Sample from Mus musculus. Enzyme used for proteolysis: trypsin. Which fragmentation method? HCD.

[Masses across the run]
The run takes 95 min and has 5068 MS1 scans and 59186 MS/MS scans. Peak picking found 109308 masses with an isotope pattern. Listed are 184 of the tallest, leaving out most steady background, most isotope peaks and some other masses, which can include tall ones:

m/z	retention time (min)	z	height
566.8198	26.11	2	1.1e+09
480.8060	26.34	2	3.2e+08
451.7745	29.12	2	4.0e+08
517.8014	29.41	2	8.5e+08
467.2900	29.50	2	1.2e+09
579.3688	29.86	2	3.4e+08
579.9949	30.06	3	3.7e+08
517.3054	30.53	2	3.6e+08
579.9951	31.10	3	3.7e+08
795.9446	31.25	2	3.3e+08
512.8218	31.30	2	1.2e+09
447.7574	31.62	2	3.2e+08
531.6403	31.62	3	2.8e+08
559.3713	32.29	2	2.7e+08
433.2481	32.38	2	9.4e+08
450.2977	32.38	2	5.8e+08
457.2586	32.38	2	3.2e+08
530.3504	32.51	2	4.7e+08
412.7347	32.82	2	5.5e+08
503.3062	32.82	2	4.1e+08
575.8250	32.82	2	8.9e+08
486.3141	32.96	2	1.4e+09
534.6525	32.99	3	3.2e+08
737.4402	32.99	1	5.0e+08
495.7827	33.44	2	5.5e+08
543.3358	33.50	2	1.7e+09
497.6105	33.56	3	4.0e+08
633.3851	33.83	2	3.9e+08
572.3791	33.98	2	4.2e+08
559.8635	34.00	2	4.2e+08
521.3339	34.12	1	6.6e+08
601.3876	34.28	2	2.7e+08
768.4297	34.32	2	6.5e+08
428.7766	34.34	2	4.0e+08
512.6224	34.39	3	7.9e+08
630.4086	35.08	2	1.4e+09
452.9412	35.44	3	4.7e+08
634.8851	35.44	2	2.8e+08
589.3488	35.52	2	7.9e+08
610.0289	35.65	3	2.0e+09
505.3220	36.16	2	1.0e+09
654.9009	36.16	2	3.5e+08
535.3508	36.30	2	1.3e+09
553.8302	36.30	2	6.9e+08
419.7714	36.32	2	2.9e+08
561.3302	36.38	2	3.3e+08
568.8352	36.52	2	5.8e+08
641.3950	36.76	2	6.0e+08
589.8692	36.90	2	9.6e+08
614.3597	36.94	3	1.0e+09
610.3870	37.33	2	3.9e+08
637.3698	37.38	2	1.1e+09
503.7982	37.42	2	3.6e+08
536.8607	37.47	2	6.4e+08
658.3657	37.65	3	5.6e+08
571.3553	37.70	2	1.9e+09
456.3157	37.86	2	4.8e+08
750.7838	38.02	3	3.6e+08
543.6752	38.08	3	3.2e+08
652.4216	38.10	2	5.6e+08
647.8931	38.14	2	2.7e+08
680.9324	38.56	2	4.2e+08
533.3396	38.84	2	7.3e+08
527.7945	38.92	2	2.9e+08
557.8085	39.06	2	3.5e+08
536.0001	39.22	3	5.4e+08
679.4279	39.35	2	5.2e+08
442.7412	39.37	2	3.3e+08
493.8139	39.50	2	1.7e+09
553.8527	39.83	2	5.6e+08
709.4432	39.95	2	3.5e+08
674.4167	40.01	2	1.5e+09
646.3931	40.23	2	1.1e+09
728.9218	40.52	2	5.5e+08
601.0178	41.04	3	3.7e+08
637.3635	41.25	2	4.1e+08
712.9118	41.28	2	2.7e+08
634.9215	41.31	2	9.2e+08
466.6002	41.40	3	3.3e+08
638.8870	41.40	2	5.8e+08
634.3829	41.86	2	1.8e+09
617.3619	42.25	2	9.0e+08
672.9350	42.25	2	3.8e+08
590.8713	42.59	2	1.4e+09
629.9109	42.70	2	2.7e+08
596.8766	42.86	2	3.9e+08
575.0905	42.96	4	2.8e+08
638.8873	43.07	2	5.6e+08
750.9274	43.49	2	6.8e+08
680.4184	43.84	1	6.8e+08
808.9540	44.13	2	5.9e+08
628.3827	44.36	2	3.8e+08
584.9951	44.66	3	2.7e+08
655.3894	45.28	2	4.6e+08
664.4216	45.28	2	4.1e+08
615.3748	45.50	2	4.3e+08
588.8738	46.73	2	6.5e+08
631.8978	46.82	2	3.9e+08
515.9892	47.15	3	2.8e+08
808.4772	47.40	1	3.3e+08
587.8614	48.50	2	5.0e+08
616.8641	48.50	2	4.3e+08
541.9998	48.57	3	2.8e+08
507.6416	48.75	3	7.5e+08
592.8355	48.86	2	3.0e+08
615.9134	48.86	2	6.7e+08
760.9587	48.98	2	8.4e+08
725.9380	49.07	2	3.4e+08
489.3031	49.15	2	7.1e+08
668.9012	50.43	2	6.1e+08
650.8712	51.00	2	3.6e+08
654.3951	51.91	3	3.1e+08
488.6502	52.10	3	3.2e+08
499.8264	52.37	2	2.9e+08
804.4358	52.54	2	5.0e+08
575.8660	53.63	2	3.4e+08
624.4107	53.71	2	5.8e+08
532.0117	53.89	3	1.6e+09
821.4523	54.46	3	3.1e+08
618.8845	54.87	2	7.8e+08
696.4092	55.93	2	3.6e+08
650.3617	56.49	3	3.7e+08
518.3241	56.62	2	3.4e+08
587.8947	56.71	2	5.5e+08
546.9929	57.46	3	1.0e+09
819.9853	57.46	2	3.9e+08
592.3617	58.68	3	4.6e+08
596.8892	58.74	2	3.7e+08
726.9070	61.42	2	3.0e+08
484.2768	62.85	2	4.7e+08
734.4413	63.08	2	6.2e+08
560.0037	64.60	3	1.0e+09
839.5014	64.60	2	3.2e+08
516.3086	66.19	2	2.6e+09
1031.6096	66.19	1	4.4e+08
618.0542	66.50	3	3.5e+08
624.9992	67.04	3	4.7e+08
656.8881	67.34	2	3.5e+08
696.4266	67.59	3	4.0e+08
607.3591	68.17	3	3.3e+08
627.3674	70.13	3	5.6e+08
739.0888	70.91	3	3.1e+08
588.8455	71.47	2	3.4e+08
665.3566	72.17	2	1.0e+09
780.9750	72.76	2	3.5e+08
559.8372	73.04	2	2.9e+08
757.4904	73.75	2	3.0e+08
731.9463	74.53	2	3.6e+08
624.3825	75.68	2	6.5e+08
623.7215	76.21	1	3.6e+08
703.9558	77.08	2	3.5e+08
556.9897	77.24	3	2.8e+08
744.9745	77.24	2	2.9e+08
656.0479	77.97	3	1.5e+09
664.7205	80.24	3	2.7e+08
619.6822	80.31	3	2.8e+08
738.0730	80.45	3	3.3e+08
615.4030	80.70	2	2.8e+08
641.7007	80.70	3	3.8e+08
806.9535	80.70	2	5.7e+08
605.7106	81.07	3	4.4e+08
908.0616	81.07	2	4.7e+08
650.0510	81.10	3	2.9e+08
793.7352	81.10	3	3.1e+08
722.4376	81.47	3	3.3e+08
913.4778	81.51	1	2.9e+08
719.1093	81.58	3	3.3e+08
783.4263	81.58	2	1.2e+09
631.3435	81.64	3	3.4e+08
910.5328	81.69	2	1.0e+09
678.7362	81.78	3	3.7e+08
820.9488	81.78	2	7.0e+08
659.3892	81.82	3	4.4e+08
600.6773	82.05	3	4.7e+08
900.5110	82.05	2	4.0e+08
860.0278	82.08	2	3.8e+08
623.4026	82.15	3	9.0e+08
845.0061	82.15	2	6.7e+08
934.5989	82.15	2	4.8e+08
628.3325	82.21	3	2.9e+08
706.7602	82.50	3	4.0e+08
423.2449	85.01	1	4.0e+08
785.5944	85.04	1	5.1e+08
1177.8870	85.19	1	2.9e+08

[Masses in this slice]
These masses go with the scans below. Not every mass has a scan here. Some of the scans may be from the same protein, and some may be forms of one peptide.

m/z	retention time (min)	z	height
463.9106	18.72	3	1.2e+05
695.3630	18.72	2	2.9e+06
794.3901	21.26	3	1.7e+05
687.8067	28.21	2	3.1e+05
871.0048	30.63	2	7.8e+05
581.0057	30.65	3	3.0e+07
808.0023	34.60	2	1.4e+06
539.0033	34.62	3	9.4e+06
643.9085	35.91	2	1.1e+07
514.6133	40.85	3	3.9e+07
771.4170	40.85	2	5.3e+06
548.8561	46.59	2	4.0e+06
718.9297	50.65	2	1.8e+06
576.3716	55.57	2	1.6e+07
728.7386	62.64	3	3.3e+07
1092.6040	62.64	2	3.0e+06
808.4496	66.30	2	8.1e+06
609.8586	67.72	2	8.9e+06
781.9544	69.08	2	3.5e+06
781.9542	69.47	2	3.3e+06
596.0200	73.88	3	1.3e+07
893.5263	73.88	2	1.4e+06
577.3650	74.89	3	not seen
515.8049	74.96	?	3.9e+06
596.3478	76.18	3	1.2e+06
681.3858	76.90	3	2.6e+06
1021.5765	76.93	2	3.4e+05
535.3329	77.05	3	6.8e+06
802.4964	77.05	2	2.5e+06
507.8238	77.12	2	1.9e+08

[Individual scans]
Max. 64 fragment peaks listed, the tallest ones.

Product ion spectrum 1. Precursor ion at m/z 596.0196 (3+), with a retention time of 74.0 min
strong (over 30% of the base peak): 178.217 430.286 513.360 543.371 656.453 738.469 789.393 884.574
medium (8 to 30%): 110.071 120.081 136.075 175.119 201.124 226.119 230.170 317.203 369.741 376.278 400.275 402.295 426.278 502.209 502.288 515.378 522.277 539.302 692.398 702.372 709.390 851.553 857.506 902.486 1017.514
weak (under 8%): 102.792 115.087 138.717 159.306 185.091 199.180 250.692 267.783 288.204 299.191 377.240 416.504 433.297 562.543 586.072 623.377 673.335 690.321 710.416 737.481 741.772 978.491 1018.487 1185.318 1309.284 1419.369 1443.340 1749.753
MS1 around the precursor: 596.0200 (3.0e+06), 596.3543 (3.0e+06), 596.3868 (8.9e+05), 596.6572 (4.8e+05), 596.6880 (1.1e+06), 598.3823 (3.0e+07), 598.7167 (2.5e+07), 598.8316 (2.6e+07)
Fragment ions: y1 +R 175.119; y2 +L 288.204; y4 +NH 539.302; y5 +Y 702.372; y6 +S 789.393; y7 +L 902.486; y8 +D 1017.514; b1 +[+229.1629]-S 317.203; b2 +L 430.286; b3 +I 543.371; b4 +L 656.453; b6 +LD 884.574; y4-NH3 522.277; a2 402.295; a3 515.378; internal LS 201.124; internal SYNH 502.209; imm H 110.071; imm Y 136.075; intact tag 230.170
Peptide: [+229.1629]-SLILLDLSYNHLR
P(correct): 99%

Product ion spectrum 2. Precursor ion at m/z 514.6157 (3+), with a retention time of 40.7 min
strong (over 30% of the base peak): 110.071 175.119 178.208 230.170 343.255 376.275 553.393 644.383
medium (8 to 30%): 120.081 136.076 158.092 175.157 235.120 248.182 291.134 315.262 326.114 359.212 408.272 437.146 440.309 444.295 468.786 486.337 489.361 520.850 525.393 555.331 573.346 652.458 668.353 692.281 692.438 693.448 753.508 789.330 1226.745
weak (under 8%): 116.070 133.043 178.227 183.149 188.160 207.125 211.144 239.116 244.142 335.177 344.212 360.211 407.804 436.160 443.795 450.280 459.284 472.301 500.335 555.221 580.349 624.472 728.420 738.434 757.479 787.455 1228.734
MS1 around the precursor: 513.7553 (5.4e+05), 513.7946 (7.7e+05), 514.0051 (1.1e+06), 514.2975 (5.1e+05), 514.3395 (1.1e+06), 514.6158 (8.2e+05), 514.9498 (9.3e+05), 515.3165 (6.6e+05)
Fragment ions: y1 +R 175.119; y2 +C[+47.9847] 326.114; y4 +TQ 555.221; y5 +H 692.281; y6 +P 789.330; b1 +[+229.1629]-L 343.255; b2 +P 440.309; b3 +L 553.393; b4 +V 652.458; b5 +T 753.508; y1-NH3 158.092; y3-H2O 436.160; y3-NH3 437.146; a1 315.262; a3 525.393; imm H 110.071; intact tag 230.170
Peptide: [+229.1629]-LPLVTPHTQC[+47.9847]R
P(correct): 90%

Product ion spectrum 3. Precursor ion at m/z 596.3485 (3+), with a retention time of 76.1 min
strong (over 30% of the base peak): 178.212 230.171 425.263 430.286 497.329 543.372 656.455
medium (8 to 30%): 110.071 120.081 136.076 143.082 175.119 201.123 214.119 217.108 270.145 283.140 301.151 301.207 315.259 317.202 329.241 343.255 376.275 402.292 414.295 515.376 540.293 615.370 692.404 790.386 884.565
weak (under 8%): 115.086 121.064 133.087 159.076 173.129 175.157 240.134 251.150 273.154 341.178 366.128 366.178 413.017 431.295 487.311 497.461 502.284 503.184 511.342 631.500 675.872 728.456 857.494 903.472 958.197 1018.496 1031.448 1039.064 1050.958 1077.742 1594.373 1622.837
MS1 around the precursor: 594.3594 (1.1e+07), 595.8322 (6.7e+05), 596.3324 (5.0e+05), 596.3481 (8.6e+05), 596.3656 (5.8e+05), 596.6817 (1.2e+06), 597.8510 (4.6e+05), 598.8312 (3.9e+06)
Against scan 1, this peptide measures about 0.99 Da heavier. The peaks in common include scan 1's b1, b2, b3, b4, b6 and y1. Shifted by that mass: scan 1's y4 to 540.293, y6 to 790.386, y7 to 903.472, y8 to 1018.496.
Fragment ions: y1 +R 175.119; y3 +HL 425.263; y4 +N[+0.9840] 540.293; y6 +SY 790.386; y7 +L 903.472; y8 +D 1018.496; b1 +[+229.1629]-S 317.202; b2 +L 430.286; b3 +I 543.372; b4 +L 656.455; b6 +LD 884.565; a2 402.292; a3 515.376; internal SYN[+0.9840] 366.128; internal N[+0.9840]HL 366.178; imm H 110.071; imm Y 136.076; intact tag 230.171
Peptide: [+229.1629]-SLILLDLSYN[+0.9840]HLR
P(correct): 99%

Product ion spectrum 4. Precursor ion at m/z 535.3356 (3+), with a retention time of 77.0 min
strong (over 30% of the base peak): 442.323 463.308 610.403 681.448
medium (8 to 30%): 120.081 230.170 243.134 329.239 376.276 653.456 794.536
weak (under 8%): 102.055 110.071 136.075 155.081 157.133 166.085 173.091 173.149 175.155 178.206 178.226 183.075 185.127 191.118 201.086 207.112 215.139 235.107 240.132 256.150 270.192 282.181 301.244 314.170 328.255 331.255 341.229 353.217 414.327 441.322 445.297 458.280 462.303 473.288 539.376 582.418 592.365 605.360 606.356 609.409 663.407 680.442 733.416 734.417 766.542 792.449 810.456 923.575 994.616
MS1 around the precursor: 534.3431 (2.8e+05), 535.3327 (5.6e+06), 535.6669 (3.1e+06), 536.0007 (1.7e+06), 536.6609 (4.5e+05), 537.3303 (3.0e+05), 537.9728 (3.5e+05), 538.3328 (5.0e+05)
Fragment ions: y1 +K[+229.1629] 376.276; y2 +S 463.308; y5 +EAF 810.456; b1 +[+229.1629]-V 329.239; b2 +I 442.323; b3 +P 539.376; b5 +AA 681.448; b6 +L 794.536; b7 +E 923.575; b8 +A 994.616; y2-H2O 445.297; y3-H2O 592.365; y4-H2O 663.407; y5-H2O 792.449; a1 301.244; a2 414.327; a5 653.456; a6 766.542; internal AL-CO 157.133; internal EA-CO 173.091; internal EA-H2O 183.075; internal AL 185.127; internal EA 201.086; internal FS-CO 207.112; internal LE-CO 215.139; internal FS 235.107; internal PAA 240.132; internal LE 243.134; internal IPA 282.181; internal ALE 314.170; internal IPAA 353.217; imm E 102.055; imm F 120.081; intact tag 230.170
Peptide: [+229.1629]-VIPAALEAFSK[+229.1629]
P(correct): 90%

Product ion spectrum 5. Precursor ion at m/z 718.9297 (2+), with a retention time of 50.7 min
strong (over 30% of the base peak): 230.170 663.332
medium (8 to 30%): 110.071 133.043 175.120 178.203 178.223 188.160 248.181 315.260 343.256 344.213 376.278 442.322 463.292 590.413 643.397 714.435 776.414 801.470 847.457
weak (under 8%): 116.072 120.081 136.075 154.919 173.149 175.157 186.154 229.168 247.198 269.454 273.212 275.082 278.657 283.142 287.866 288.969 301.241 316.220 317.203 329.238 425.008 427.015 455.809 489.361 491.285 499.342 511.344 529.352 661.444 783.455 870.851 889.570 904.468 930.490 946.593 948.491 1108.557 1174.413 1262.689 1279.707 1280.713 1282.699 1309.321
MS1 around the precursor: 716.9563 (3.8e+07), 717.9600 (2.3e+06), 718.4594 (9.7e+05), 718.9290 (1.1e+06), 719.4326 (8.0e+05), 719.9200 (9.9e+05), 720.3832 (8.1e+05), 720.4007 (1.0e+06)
Fragment ions: y1 +K[+229.1629] 376.278; y2 +I 489.361; y3 +T 590.413; y4 +A 661.444; y6 +DL 889.570; y7 +G 946.593; b1 +[+229.1629]-N 344.213; b2 +F 491.285; b4 +GD 663.332; b5 +L 776.414; b6 +A 847.457; b7 +T 948.491; b7-H2O 930.490; a1 316.220; a2 463.292; imm F 120.081; intact tag 230.170
Peptide: [+229.1629]-NFGDLATIK[+229.1629]
P(correct): 99%

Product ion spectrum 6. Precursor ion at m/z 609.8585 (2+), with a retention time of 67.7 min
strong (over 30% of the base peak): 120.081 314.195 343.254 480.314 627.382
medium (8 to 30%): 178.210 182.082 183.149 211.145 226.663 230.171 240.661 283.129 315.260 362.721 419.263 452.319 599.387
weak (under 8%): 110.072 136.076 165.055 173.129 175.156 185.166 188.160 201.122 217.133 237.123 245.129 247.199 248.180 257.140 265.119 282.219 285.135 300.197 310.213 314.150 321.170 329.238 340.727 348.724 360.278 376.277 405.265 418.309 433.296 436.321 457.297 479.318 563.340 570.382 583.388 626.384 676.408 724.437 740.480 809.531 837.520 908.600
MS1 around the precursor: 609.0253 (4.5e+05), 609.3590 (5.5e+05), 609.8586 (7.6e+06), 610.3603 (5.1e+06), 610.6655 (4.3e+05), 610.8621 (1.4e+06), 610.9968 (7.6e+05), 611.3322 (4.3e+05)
Fragment ions: y1 +Y 182.082; y2 +T 283.129; b1 +[+229.1629]-I 343.254; b2 +H 480.314; b3 +F 627.382; b4 +P 724.437; b4^2+ 362.721; b5 +L 837.520; b5^2+ 419.263; y2-H2O 265.119; a1 315.260; a2 452.319; a3 599.387; internal VT-CO 173.129; internal PL-CO 183.149; internal VT 201.122; internal PL 211.145; internal FP-CO 217.133; internal FP 245.129; internal HF-CO 257.140; internal HF 285.135; internal PLV 310.213; imm H 110.072; imm F 120.081; imm Y 136.076; intact tag 230.171
Peptide: [+229.1629]-IHFPLVTY
P(correct): 99%

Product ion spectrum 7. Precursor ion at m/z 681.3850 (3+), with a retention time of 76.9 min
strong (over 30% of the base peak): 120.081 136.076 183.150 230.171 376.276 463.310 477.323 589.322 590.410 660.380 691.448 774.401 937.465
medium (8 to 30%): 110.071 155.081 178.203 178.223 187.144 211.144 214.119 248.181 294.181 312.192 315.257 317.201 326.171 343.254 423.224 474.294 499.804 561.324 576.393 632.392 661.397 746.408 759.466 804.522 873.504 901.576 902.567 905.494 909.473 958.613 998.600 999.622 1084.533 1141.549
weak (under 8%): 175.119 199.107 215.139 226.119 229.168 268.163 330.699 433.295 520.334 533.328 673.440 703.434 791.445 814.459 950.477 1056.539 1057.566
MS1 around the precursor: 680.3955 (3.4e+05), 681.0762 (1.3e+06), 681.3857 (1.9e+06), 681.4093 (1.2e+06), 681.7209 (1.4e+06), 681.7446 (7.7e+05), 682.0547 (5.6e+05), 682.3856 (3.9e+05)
Fragment ions: y1 +K[+229.1629] 376.276; y2 +T 477.323; y3 +L 590.410; y4 +T 691.448; y7 +GPI 958.613; b1 +[+229.1629]-I 343.254; b2 +M 474.294; b3 +D 589.322; b5 +AN 774.401; b6 +Y 937.465; b7 +F 1084.533; b8 +G 1141.549; y4-H2O 673.440; a1 315.257; a3 561.324; a5 746.408; a6 909.473; a7 1056.539; internal GP 155.081; internal PI-CO 183.150; internal IT-CO 187.144; internal PI 211.144; internal IT 215.139; internal GPI 268.163; internal PIT-H2O 294.181; internal PIT 312.192; imm F 120.081; imm Y 136.076; intact tag 230.171
Peptide: [+229.1629]-IMDANYFGPITLTK[+229.1629]
P(correct): 99%

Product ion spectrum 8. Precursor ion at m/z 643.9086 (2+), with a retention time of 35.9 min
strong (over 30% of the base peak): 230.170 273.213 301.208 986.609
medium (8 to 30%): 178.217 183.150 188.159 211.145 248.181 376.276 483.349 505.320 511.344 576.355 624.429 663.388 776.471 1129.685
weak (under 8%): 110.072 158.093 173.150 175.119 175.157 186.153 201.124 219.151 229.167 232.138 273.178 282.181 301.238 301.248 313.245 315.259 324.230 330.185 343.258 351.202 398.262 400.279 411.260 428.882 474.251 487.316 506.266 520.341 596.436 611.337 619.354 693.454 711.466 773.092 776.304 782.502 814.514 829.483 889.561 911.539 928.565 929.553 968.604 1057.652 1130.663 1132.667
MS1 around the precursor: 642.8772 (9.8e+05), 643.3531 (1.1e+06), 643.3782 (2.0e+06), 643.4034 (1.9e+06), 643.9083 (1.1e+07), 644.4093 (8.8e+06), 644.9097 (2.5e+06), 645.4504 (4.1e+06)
Fragment ions: y1 +K[+229.1629] 376.276; y2 +E 505.320; y3 +A 576.355; y4 +S 663.388; y5 +I 776.471; y6 +I 889.561; y7 +P 986.609; b1 +[+229.1629]-A 301.208; b2 +P 398.262; b3 +I 511.344; b4 +I 624.429; b5 +S 711.466; b6 +A 782.502; b7 +E 911.539; y7-H2O 968.604; b5-H2O 693.454; a1 273.213; a3 483.349; a4 596.436; internal PI-CO 183.150; internal IS 201.124; internal PI 211.145; internal PII 324.230; internal PIIS 411.260; internal PIISAE 611.337; intact tag 230.170
Peptide: [+229.1629]-APIISAEK[+229.1629]
P(correct): 99%

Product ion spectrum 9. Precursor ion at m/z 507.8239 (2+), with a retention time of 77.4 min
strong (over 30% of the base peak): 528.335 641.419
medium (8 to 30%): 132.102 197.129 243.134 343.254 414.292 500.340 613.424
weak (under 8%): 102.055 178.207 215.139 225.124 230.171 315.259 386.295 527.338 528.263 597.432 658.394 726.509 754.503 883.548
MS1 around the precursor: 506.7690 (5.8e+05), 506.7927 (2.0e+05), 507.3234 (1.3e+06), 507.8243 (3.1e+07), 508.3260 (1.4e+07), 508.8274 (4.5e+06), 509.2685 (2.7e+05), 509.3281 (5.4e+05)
Fragment ions: y1 +I 132.102; b1 +[+229.1629]-L 343.254; b2 +A 414.292; b3 +N 528.335; b4 +L 641.419; b5 +I 754.503; b6 +E 883.548; y2-H2O 243.134; a1 315.259; a2 386.295; a3 500.340; a4 613.424; a5 726.509; imm E 102.055; intact tag 230.171
Peptide: [+229.1629]-LANLIEI
P(correct): 65%
Alternative assignments: [+229.1629]-LANILEL 35%
The I/L forms fit the peaks equally well.

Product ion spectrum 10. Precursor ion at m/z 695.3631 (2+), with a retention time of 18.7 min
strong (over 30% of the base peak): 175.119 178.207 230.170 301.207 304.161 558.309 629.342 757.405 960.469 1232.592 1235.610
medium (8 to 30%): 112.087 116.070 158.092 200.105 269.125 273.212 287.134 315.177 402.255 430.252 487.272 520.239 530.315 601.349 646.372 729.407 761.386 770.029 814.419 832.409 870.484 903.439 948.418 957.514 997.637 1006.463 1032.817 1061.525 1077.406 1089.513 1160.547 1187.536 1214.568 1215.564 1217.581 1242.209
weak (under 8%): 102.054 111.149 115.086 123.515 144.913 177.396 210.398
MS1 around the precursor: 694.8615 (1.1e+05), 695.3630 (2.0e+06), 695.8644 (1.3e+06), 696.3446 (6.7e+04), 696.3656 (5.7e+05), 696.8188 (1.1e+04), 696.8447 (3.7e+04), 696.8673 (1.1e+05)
Fragment ions: y1 +R 175.119; y2 +E 304.161; y4 +SE 520.239; y6 +QL 761.386; y7 +A 832.409; y8 +A 903.439; y9 +G 960.469; y10 +E 1089.513; b1 +[+229.1629]-A 301.207; b2 +E 430.252; b3 +G 487.272; b4 +A 558.309; b5 +A 629.342; b6 +Q 757.405; b7 +L 870.484; b8 +S 957.514; y1-NH3 158.092; y2-NH3 287.134; y7-H2O 814.419; a1 273.212; a2 402.255; a4 530.315; a5 601.349; a6 729.407; imm E 102.054; imm R-NH3 112.087; intact tag 230.170
Peptide: [+229.1629]-AEGAAQLSEER
P(correct): 99%

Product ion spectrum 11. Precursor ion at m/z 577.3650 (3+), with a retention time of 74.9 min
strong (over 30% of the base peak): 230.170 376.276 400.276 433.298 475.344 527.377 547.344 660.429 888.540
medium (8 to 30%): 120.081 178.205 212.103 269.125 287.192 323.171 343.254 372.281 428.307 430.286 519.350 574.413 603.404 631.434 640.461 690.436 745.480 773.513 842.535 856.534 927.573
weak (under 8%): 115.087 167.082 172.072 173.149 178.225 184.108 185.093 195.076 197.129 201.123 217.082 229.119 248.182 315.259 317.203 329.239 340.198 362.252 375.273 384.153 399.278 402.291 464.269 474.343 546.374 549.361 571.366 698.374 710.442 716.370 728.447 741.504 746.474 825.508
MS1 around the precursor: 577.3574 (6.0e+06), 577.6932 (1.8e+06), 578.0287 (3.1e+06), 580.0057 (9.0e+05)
Fragment ions: y1 +K[+229.1629] 376.276; y2 +G 433.298; y4 +GL 603.404; y5 +S 690.436; b1 +[+229.1629]-V 329.239; b2 +V 428.307; b3 +V 527.377; b4 +I 640.461; b5 +T 741.504; b6 +D 856.534; b7 +A 927.573; precursor-H2O^3+ 571.366; intact tag 230.170
Peptide: [+229.1629]-VVVITDAISGLGK[+229.1629]
P(correct): 99%
Apparently also in the isolation window: [+229.1629]-GLFIIDPNGVVK[+229.1629], 3+, precursor 577.36. Ions: b2 400.276; y2 475.344; b3 547.344; y3 574.413; y4 631.434; b4 660.429; y5 745.480; b5 773.513; y6 842.535; b6 888.540

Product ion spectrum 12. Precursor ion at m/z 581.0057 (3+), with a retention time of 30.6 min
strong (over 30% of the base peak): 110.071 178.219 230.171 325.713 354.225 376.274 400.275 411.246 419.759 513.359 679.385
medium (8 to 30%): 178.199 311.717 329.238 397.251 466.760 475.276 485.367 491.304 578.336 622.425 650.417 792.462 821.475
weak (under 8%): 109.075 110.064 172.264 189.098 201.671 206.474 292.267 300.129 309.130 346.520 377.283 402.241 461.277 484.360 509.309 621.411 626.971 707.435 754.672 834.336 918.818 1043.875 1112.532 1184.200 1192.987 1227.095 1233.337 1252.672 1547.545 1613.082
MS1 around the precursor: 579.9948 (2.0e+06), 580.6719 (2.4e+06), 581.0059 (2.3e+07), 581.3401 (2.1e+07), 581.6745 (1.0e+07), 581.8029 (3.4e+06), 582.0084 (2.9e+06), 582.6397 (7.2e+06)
Fragment ions: y1 +K[+229.1629] 376.274; y2 +D 491.304; y3 +S 578.336; y4 +T 679.385; y5 +I 792.462; b1 +[+229.1629]-V 329.238; b2 +A 400.275; b3 +L 513.359; b4 +H 650.417; b4^2+ 325.713; b5 +G 707.435; b5^2+ 354.225; b6 +N 821.475; b6^2+ 411.246; b7^2+ +Q 475.276; b6-H2O^2+ 402.241; b7-NH3^2+ 466.760; a3 485.367; a4 622.425; internal GNQ 300.129; internal HGN 309.130; imm H 110.071; intact tag 230.171
Peptide: [+229.1629]-VALHGNQITSDK[+229.1629]
P(correct): 99%

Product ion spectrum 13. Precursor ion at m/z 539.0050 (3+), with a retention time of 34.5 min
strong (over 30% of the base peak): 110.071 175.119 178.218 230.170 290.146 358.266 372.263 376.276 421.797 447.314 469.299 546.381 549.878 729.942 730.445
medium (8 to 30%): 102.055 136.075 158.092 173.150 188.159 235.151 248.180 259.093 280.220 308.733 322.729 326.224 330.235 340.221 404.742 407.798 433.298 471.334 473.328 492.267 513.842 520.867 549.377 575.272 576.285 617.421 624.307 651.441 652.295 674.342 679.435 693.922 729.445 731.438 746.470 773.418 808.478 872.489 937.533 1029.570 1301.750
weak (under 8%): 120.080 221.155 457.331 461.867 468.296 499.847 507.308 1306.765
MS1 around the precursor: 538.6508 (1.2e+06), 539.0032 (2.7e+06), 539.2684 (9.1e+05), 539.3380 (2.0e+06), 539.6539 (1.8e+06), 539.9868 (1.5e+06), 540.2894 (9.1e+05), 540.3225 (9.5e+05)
Fragment ions: y1 +R 175.119; y2 +D 290.146; y6 674.342; y7 +V 773.418; y8 +V 872.489; b2^2+ +[+229.1629]-K[+229.1629]G 322.729; b3^2+ +V 372.263; b4^2+ +V 421.797; b5^2+ +V 471.334; b6^2+ +V 520.867; b7^2+ +G 549.377; y1-NH3 158.092; imm E 102.055; intact tag 230.170; b7^2+ isotope 549.878
Peptide: [+229.1629]-K[+229.1629]GVVVVGVEDR
P(correct): 99%

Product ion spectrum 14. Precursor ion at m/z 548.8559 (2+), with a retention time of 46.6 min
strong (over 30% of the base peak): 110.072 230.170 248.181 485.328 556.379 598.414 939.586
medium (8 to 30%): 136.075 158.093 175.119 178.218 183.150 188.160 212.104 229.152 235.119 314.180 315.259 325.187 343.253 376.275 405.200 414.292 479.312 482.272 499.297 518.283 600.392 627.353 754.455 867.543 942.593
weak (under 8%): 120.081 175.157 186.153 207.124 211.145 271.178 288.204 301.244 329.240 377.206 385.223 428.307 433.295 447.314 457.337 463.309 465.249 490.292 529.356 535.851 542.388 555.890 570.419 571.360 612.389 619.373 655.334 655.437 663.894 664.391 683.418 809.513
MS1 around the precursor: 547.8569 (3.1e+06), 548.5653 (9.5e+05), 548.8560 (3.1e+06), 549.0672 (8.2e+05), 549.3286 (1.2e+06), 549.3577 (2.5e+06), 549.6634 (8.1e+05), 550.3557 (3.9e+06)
Fragment ions: y1 +R 175.119; y5 499.297; y6 +L 612.389; y7 +A 683.418; y8 +A 754.455; b1 +[+229.1629]-L 343.253; b2 +A 414.292; b3 +A 485.328; b4 +L 598.414; y1-NH3 158.093; y4-NH3 385.223; y5-NH3 482.272; a1 315.259; a3 457.337; a4 570.419; internal PVAG 325.187; intact tag 230.170
Peptide: [+229.1629]-LAALPVAGR
P(correct): 98%

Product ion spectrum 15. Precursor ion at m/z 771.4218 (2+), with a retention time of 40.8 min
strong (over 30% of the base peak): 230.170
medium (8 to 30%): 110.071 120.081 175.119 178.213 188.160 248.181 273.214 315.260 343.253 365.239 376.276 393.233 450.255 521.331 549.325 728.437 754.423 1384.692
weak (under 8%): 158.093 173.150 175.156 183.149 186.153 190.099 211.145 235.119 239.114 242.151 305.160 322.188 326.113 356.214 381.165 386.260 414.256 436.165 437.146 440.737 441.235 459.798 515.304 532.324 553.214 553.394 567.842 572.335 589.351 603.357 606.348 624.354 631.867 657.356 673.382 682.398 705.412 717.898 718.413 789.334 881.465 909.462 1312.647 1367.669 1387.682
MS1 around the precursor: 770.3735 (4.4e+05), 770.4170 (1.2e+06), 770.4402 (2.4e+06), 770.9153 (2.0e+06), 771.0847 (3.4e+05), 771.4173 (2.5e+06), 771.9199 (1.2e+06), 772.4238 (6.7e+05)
Fragment ions: y1 +R 175.119; y2 +C[+47.9847] 326.113; y6 789.334; b1 +[+229.1629]-L 343.253; b3 +PL 553.394; y1-NH3 158.093; y3-H2O 436.165; y3-NH3 437.146; a1 315.260; imm H 110.071; intact tag 230.170
Peptide: [+229.1629]-LPLVTPHTQC[+47.9847]R
P(correct): 45%

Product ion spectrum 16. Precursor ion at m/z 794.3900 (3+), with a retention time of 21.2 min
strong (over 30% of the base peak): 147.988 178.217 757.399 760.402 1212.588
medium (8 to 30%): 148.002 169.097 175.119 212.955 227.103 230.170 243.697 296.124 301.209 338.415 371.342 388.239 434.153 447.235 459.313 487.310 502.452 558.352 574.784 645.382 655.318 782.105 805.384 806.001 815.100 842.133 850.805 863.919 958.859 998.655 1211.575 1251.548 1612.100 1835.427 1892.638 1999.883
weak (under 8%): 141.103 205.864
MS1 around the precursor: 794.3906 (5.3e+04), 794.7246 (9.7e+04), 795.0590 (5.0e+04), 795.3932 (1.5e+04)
Fragment ions: y1 +R 175.119; y4 +SGQ 447.235; y8 757.399; y13 1211.575; b1 +[+229.1629]-A 301.209; b2 +S 388.239; b3 +V 487.310; b4 +A 558.352; b5 +S 645.382; b6 +D 760.402; a3 459.313; intact tag 230.170; y13 isotope 1212.588
Peptide: [+229.1629]-ASVASDPESPPGGNEPAAASGQR
P(correct): 90%

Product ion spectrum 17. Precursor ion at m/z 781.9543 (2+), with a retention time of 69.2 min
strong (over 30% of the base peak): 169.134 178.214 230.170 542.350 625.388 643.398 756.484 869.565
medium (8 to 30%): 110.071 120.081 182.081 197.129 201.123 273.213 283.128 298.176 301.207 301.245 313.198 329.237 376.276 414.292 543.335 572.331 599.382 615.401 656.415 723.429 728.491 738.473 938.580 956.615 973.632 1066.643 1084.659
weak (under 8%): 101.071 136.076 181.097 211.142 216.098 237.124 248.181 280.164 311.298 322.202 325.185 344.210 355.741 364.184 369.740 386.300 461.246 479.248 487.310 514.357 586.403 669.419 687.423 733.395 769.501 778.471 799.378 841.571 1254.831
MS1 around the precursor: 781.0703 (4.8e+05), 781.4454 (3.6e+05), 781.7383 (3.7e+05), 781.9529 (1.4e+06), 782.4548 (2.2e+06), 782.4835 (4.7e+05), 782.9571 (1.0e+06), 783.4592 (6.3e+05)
Fragment ions: y1 +Y 182.081; y2 +T 283.128; y4 +PV 479.248; b1 +[+229.1629]-A 301.207; b2 +L 414.292; b3 +Q 542.350; b4 +T 643.398; b5 +I 756.484; b6 +L 869.565; b8 +SQ 1084.659; y3-H2O 364.184; b4-H2O 625.388; b5-H2O 738.473; b7-H2O 938.580; b8-H2O 1066.643; a1 273.213; a2 386.300; a3 514.357; a4 615.401; a5 728.491; a6 841.571; internal PV-CO 169.134; internal PV 197.129; internal LS 201.123; internal SQ 216.098; internal PVT-H2O 280.164; internal PVT 298.176; internal QPV 325.185; imm Q 101.071; imm Y 136.076; intact tag 230.170
Peptide: [+229.1629]-ALQTILSQPVTY
P(correct): 99%

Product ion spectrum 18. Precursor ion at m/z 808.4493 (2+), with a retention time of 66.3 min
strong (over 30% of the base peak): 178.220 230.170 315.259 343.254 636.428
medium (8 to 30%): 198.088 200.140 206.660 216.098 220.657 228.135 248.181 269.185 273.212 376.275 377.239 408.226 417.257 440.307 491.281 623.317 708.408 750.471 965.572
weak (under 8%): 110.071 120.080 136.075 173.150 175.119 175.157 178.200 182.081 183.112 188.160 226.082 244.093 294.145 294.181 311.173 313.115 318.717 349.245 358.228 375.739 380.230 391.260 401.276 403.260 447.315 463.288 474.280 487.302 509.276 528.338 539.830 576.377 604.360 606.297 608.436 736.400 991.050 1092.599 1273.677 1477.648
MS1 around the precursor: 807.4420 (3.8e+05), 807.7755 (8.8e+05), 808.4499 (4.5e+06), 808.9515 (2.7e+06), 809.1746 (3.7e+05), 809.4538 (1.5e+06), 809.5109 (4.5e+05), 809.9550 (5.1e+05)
Fragment ions: y1 +Y 182.081; b1 +[+229.1629]-I 343.254; b2 +P 440.307; b4 +PV 636.428; b5 +N 750.471; a1 315.259; a4 608.436; internal PPV 294.181; internal PVN 311.173; internal PPVN 408.226; internal PPVNT 509.276; internal PPVNTN 623.317; imm Y 136.075; intact tag 230.170
Peptide: [+229.1629]-IPPVNTNLENLY
P(correct): 99%

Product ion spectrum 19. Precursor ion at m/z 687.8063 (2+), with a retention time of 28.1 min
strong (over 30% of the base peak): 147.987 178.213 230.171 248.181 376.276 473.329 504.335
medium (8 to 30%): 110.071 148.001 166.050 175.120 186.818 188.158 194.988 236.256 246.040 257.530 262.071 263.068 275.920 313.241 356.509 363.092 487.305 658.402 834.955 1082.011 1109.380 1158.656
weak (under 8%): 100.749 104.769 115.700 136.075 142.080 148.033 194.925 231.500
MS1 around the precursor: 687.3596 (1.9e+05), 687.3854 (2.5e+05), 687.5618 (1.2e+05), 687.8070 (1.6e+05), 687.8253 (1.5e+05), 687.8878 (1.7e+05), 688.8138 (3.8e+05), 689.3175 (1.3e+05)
Fragment ions: none made
Peptide: none found

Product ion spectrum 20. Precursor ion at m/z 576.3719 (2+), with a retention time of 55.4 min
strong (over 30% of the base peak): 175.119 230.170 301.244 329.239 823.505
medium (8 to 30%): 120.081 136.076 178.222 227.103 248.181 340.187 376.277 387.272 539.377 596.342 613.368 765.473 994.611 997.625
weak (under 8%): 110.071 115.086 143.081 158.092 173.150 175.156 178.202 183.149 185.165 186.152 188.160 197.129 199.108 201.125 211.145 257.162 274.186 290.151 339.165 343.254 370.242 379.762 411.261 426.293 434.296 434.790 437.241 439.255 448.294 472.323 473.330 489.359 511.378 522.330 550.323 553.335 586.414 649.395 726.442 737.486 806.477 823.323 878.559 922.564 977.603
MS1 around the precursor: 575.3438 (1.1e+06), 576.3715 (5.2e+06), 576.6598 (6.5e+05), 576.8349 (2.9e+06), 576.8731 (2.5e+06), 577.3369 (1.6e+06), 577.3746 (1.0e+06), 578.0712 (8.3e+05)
Fragment ions: y1 +R 175.119; y2 +V 274.186; y3 +L 387.272; y5 +PE 613.368; y7 +PL 823.505; b1 +[+229.1629]-V 329.239; b2 +P 426.293; b3 +L 539.377; b5 +PE 765.473; b6 +L 878.559; y1-NH3 158.092; y2-NH3 257.162; y3-NH3 370.242; y5-NH3 596.342; y7-NH3 806.477; a1 301.244; a3 511.378; internal PL-CO 183.149; internal PE-CO 199.108; internal PL 211.145; internal PE 227.103; internal LPE 340.187; internal PLPE 437.241; internal PELV 439.255; internal PLPEL 550.323; internal PLPELV 649.395; intact tag 230.170
Peptide: [+229.1629]-VPLPELVR
P(correct): 99%

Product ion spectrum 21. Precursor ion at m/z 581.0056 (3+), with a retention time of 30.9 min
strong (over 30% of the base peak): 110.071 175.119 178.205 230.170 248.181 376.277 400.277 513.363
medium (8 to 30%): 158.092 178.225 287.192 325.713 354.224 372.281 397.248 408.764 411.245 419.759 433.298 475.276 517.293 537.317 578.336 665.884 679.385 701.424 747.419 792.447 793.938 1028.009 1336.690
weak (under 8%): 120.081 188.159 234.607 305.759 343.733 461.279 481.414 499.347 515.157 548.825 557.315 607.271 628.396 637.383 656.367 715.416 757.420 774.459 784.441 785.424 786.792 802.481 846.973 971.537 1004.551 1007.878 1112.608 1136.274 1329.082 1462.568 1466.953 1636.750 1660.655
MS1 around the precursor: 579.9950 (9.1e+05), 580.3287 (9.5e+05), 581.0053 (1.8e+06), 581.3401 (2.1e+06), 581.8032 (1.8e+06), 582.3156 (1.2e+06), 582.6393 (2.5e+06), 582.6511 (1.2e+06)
Same precursor as scan 12 and at about the same time. The peaks in common include scan 12's b3, b4^2+, b5^2+, b6^2+, b7^2+, y1, y3 and y4.
Fragment ions: y1 +K[+229.1629] 376.277; y3 +SD 578.336; y4 +T 679.385; b2 +[+229.1629]-VA 400.277; b3 +L 513.363; b4^2+ +H 325.713; b5^2+ +G 354.224; b6^2+ +N 411.245; b7^2+ +Q 475.276; y5-H2O 774.459; a2 372.281; imm H 110.071; intact tag 230.170
Peptide: [+229.1629]-VALHGNQITSDK[+229.1629]
P(correct): 99%

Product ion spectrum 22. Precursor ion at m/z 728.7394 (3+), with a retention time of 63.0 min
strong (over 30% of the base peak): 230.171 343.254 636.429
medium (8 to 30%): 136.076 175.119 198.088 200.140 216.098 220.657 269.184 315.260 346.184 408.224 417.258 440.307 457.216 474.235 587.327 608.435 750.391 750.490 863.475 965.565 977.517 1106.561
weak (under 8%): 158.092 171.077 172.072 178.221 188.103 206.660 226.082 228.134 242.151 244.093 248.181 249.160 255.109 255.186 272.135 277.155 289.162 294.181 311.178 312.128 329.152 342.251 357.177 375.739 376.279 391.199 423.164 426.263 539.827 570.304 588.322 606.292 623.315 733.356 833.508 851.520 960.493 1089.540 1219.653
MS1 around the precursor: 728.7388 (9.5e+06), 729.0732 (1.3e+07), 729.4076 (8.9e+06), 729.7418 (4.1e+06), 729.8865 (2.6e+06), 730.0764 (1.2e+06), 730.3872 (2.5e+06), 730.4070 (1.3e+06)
Against scan 18, this peptide measures about 568.31 Da heavier. The peaks in common include that scan's b1, b2 and b4. Moved by the same mass: scan 18's y1 to 750.391 (y6 here).
Fragment ions: y1 +R 175.119; y2 +N 289.162; y3 +G 346.184; y5 +LQ 587.327; y6 +Y 750.391; y7 +L 863.475; y8 +N 977.517; y9 +E 1106.561; y10 +L 1219.653; b1 +[+229.1629]-I 343.254; b2 +P 440.307; b4 +PV 636.429; b6 +NT 851.520; b7 +N 965.565; y1-NH3 158.092; y2-NH3 272.135; y4-NH3 457.216; y5-NH3 570.304; y8-NH3 960.493; y9-NH3 1089.540; b6-H2O 833.508; a1 315.260; a4 608.435; internal GN 172.072; internal NT-CO 188.103; internal NT-H2O 198.088; internal NL-CO 200.140; internal NT 216.098; internal EN-H2O 226.082; internal NL 228.134; internal LQ 242.151; internal EN 244.093; internal LY-CO 249.160; internal LY 277.155; internal PPV 294.181; internal NLE 357.177; internal NLY 391.199; internal PPVN 408.224; internal PPVNTN 623.315; imm Y 136.076; intact tag 230.171
Peptide: [+229.1629]-IPPVNTNLENLYLQGNR
P(correct): 99%

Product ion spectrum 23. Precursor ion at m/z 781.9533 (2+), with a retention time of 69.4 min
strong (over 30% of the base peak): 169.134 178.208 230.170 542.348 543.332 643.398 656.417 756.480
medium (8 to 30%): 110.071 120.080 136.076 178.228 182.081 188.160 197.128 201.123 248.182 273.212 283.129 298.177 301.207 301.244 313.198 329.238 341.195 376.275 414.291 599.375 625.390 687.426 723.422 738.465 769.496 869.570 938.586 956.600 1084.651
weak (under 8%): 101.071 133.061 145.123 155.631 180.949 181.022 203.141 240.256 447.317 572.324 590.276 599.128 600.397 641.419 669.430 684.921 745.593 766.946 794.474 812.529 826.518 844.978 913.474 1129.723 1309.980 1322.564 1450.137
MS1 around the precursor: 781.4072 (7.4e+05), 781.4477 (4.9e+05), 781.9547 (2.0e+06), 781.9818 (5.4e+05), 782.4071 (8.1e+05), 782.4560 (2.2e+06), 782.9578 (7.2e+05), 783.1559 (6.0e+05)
Same precursor as scan 17 and at about the same time. Recurring here: scan 17's b2, b3, b4, b5, b6, b8, y1 and y2.
Fragment ions: y1 +Y 182.081; y2 +T 283.129; b1 +[+229.1629]-A 301.207; b2 +L 414.291; b3 +Q 542.348; b4 +T 643.398; b5 +I 756.480; b6 +L 869.570; b7 +S 956.600; b8 +Q 1084.651; y5-NH3 590.276; b4-H2O 625.390; b5-H2O 738.465; b7-H2O 938.586; a1 273.212; internal PVT 298.177; imm Q 101.071; imm Y 136.076; intact tag 230.170
Peptide: [+229.1629]-ALQTILSQPVTY
P(correct): 99%

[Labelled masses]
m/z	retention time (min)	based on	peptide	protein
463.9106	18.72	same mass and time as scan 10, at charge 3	[+229.1629]-AEGAAQLSEER	Bcl2l13
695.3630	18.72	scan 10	[+229.1629]-AEGAAQLSEER	Bcl2l13
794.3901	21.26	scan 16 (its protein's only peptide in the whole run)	[+229.1629]-ASVASDPESPPGGNEPAAASGQR	Rnmt (rests on one peptide)
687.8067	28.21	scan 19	no label	-
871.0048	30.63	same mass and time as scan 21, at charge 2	[+229.1629]-VALHGNQITSDK[+229.1629]	Fmod
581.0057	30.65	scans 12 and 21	[+229.1629]-VALHGNQITSDK[+229.1629]	Fmod
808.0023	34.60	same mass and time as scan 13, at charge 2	[+229.1629]-K[+229.1629]GVVVVGVEDR	Taco1
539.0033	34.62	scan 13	[+229.1629]-K[+229.1629]GVVVVGVEDR	Taco1
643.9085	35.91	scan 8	[+229.1629]-APIISAEK[+229.1629]	Tuba8 (or a close relative)
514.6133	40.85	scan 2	[+229.1629]-LPLVTPHTQC[+47.9847]R	Psmc1
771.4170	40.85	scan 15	[+229.1629]-LPLVTPHTQC[+47.9847]R (only a guess)	Psmc1, if the peptide is right
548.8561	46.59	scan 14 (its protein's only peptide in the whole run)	[+229.1629]-LAALPVAGR	Stx17 (rests on one peptide)
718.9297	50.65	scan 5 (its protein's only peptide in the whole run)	[+229.1629]-NFGDLATIK[+229.1629]	Mrc1 (rests on one peptide)
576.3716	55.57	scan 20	[+229.1629]-VPLPELVR	Usp5
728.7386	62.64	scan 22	[+229.1629]-IPPVNTNLENLYLQGNR	Fmod
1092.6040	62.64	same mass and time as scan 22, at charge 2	[+229.1629]-IPPVNTNLENLYLQGNR	Fmod
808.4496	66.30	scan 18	[+229.1629]-IPPVNTNLENLY	Fmod
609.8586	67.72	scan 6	[+229.1629]-IHFPLVTY	Tuba8
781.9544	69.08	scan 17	[+229.1629]-ALQTILSQPVTY	Bcl2l13
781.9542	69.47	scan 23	[+229.1629]-ALQTILSQPVTY	Bcl2l13
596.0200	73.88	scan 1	[+229.1629]-SLILLDLSYNHLR	Fmod
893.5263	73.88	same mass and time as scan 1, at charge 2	[+229.1629]-SLILLDLSYNHLR	Fmod
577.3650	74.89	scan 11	[+229.1629]-VVVITDAISGLGK[+229.1629]	Dhrs7c
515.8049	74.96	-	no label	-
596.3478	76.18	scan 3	[+229.1629]-SLILLDLSYN[+0.9840]HLR	Fmod
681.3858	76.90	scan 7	[+229.1629]-IMDANYFGPITLTK[+229.1629]	Dhrs7c
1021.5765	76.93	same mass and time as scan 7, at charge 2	[+229.1629]-IMDANYFGPITLTK[+229.1629]	Dhrs7c
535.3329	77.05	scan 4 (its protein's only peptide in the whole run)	[+229.1629]-VIPAALEAFSK[+229.1629]	Hdhd5 (rests on one peptide)
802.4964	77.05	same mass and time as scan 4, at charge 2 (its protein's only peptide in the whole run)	[+229.1629]-VIPAALEAFSK[+229.1629]	Hdhd5 (rests on one peptide)
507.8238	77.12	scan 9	[+229.1629]-LANLIEI (I or L uncertain)	Fmod (or a close relative)

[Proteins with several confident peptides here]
- Scans 1, 3, 9, 12, 18, 21 and 22: 5 peptides of Fibromodulin (Fmod, P50608). These scans cover residues 134-145, 224-236, 308-324 and 370-376 of its 376 residues. 1 of the peptides could also come from a close relative.
- Scans 6 and 8: 2 peptides of Tubulin alpha-8 chain (Tuba8, Q9JJZ2). These scans cover residues 265-280 of its 449 residues. 1 of the peptides could also come from a close relative.
- Scans 7 and 11: 2 peptides of Dehydrogenase/reductase SDR family member 7C (Dhrs7c, Q8CHS7). These scans cover residues 39-51 and 146-159 of its 311 residues.
- Scans 10, 17 and 23: 2 peptides of Bcl-2-like protein 13 (Bcl2l13, P59017). These scans cover residues 119-130 and 370-380 of its 434 residues.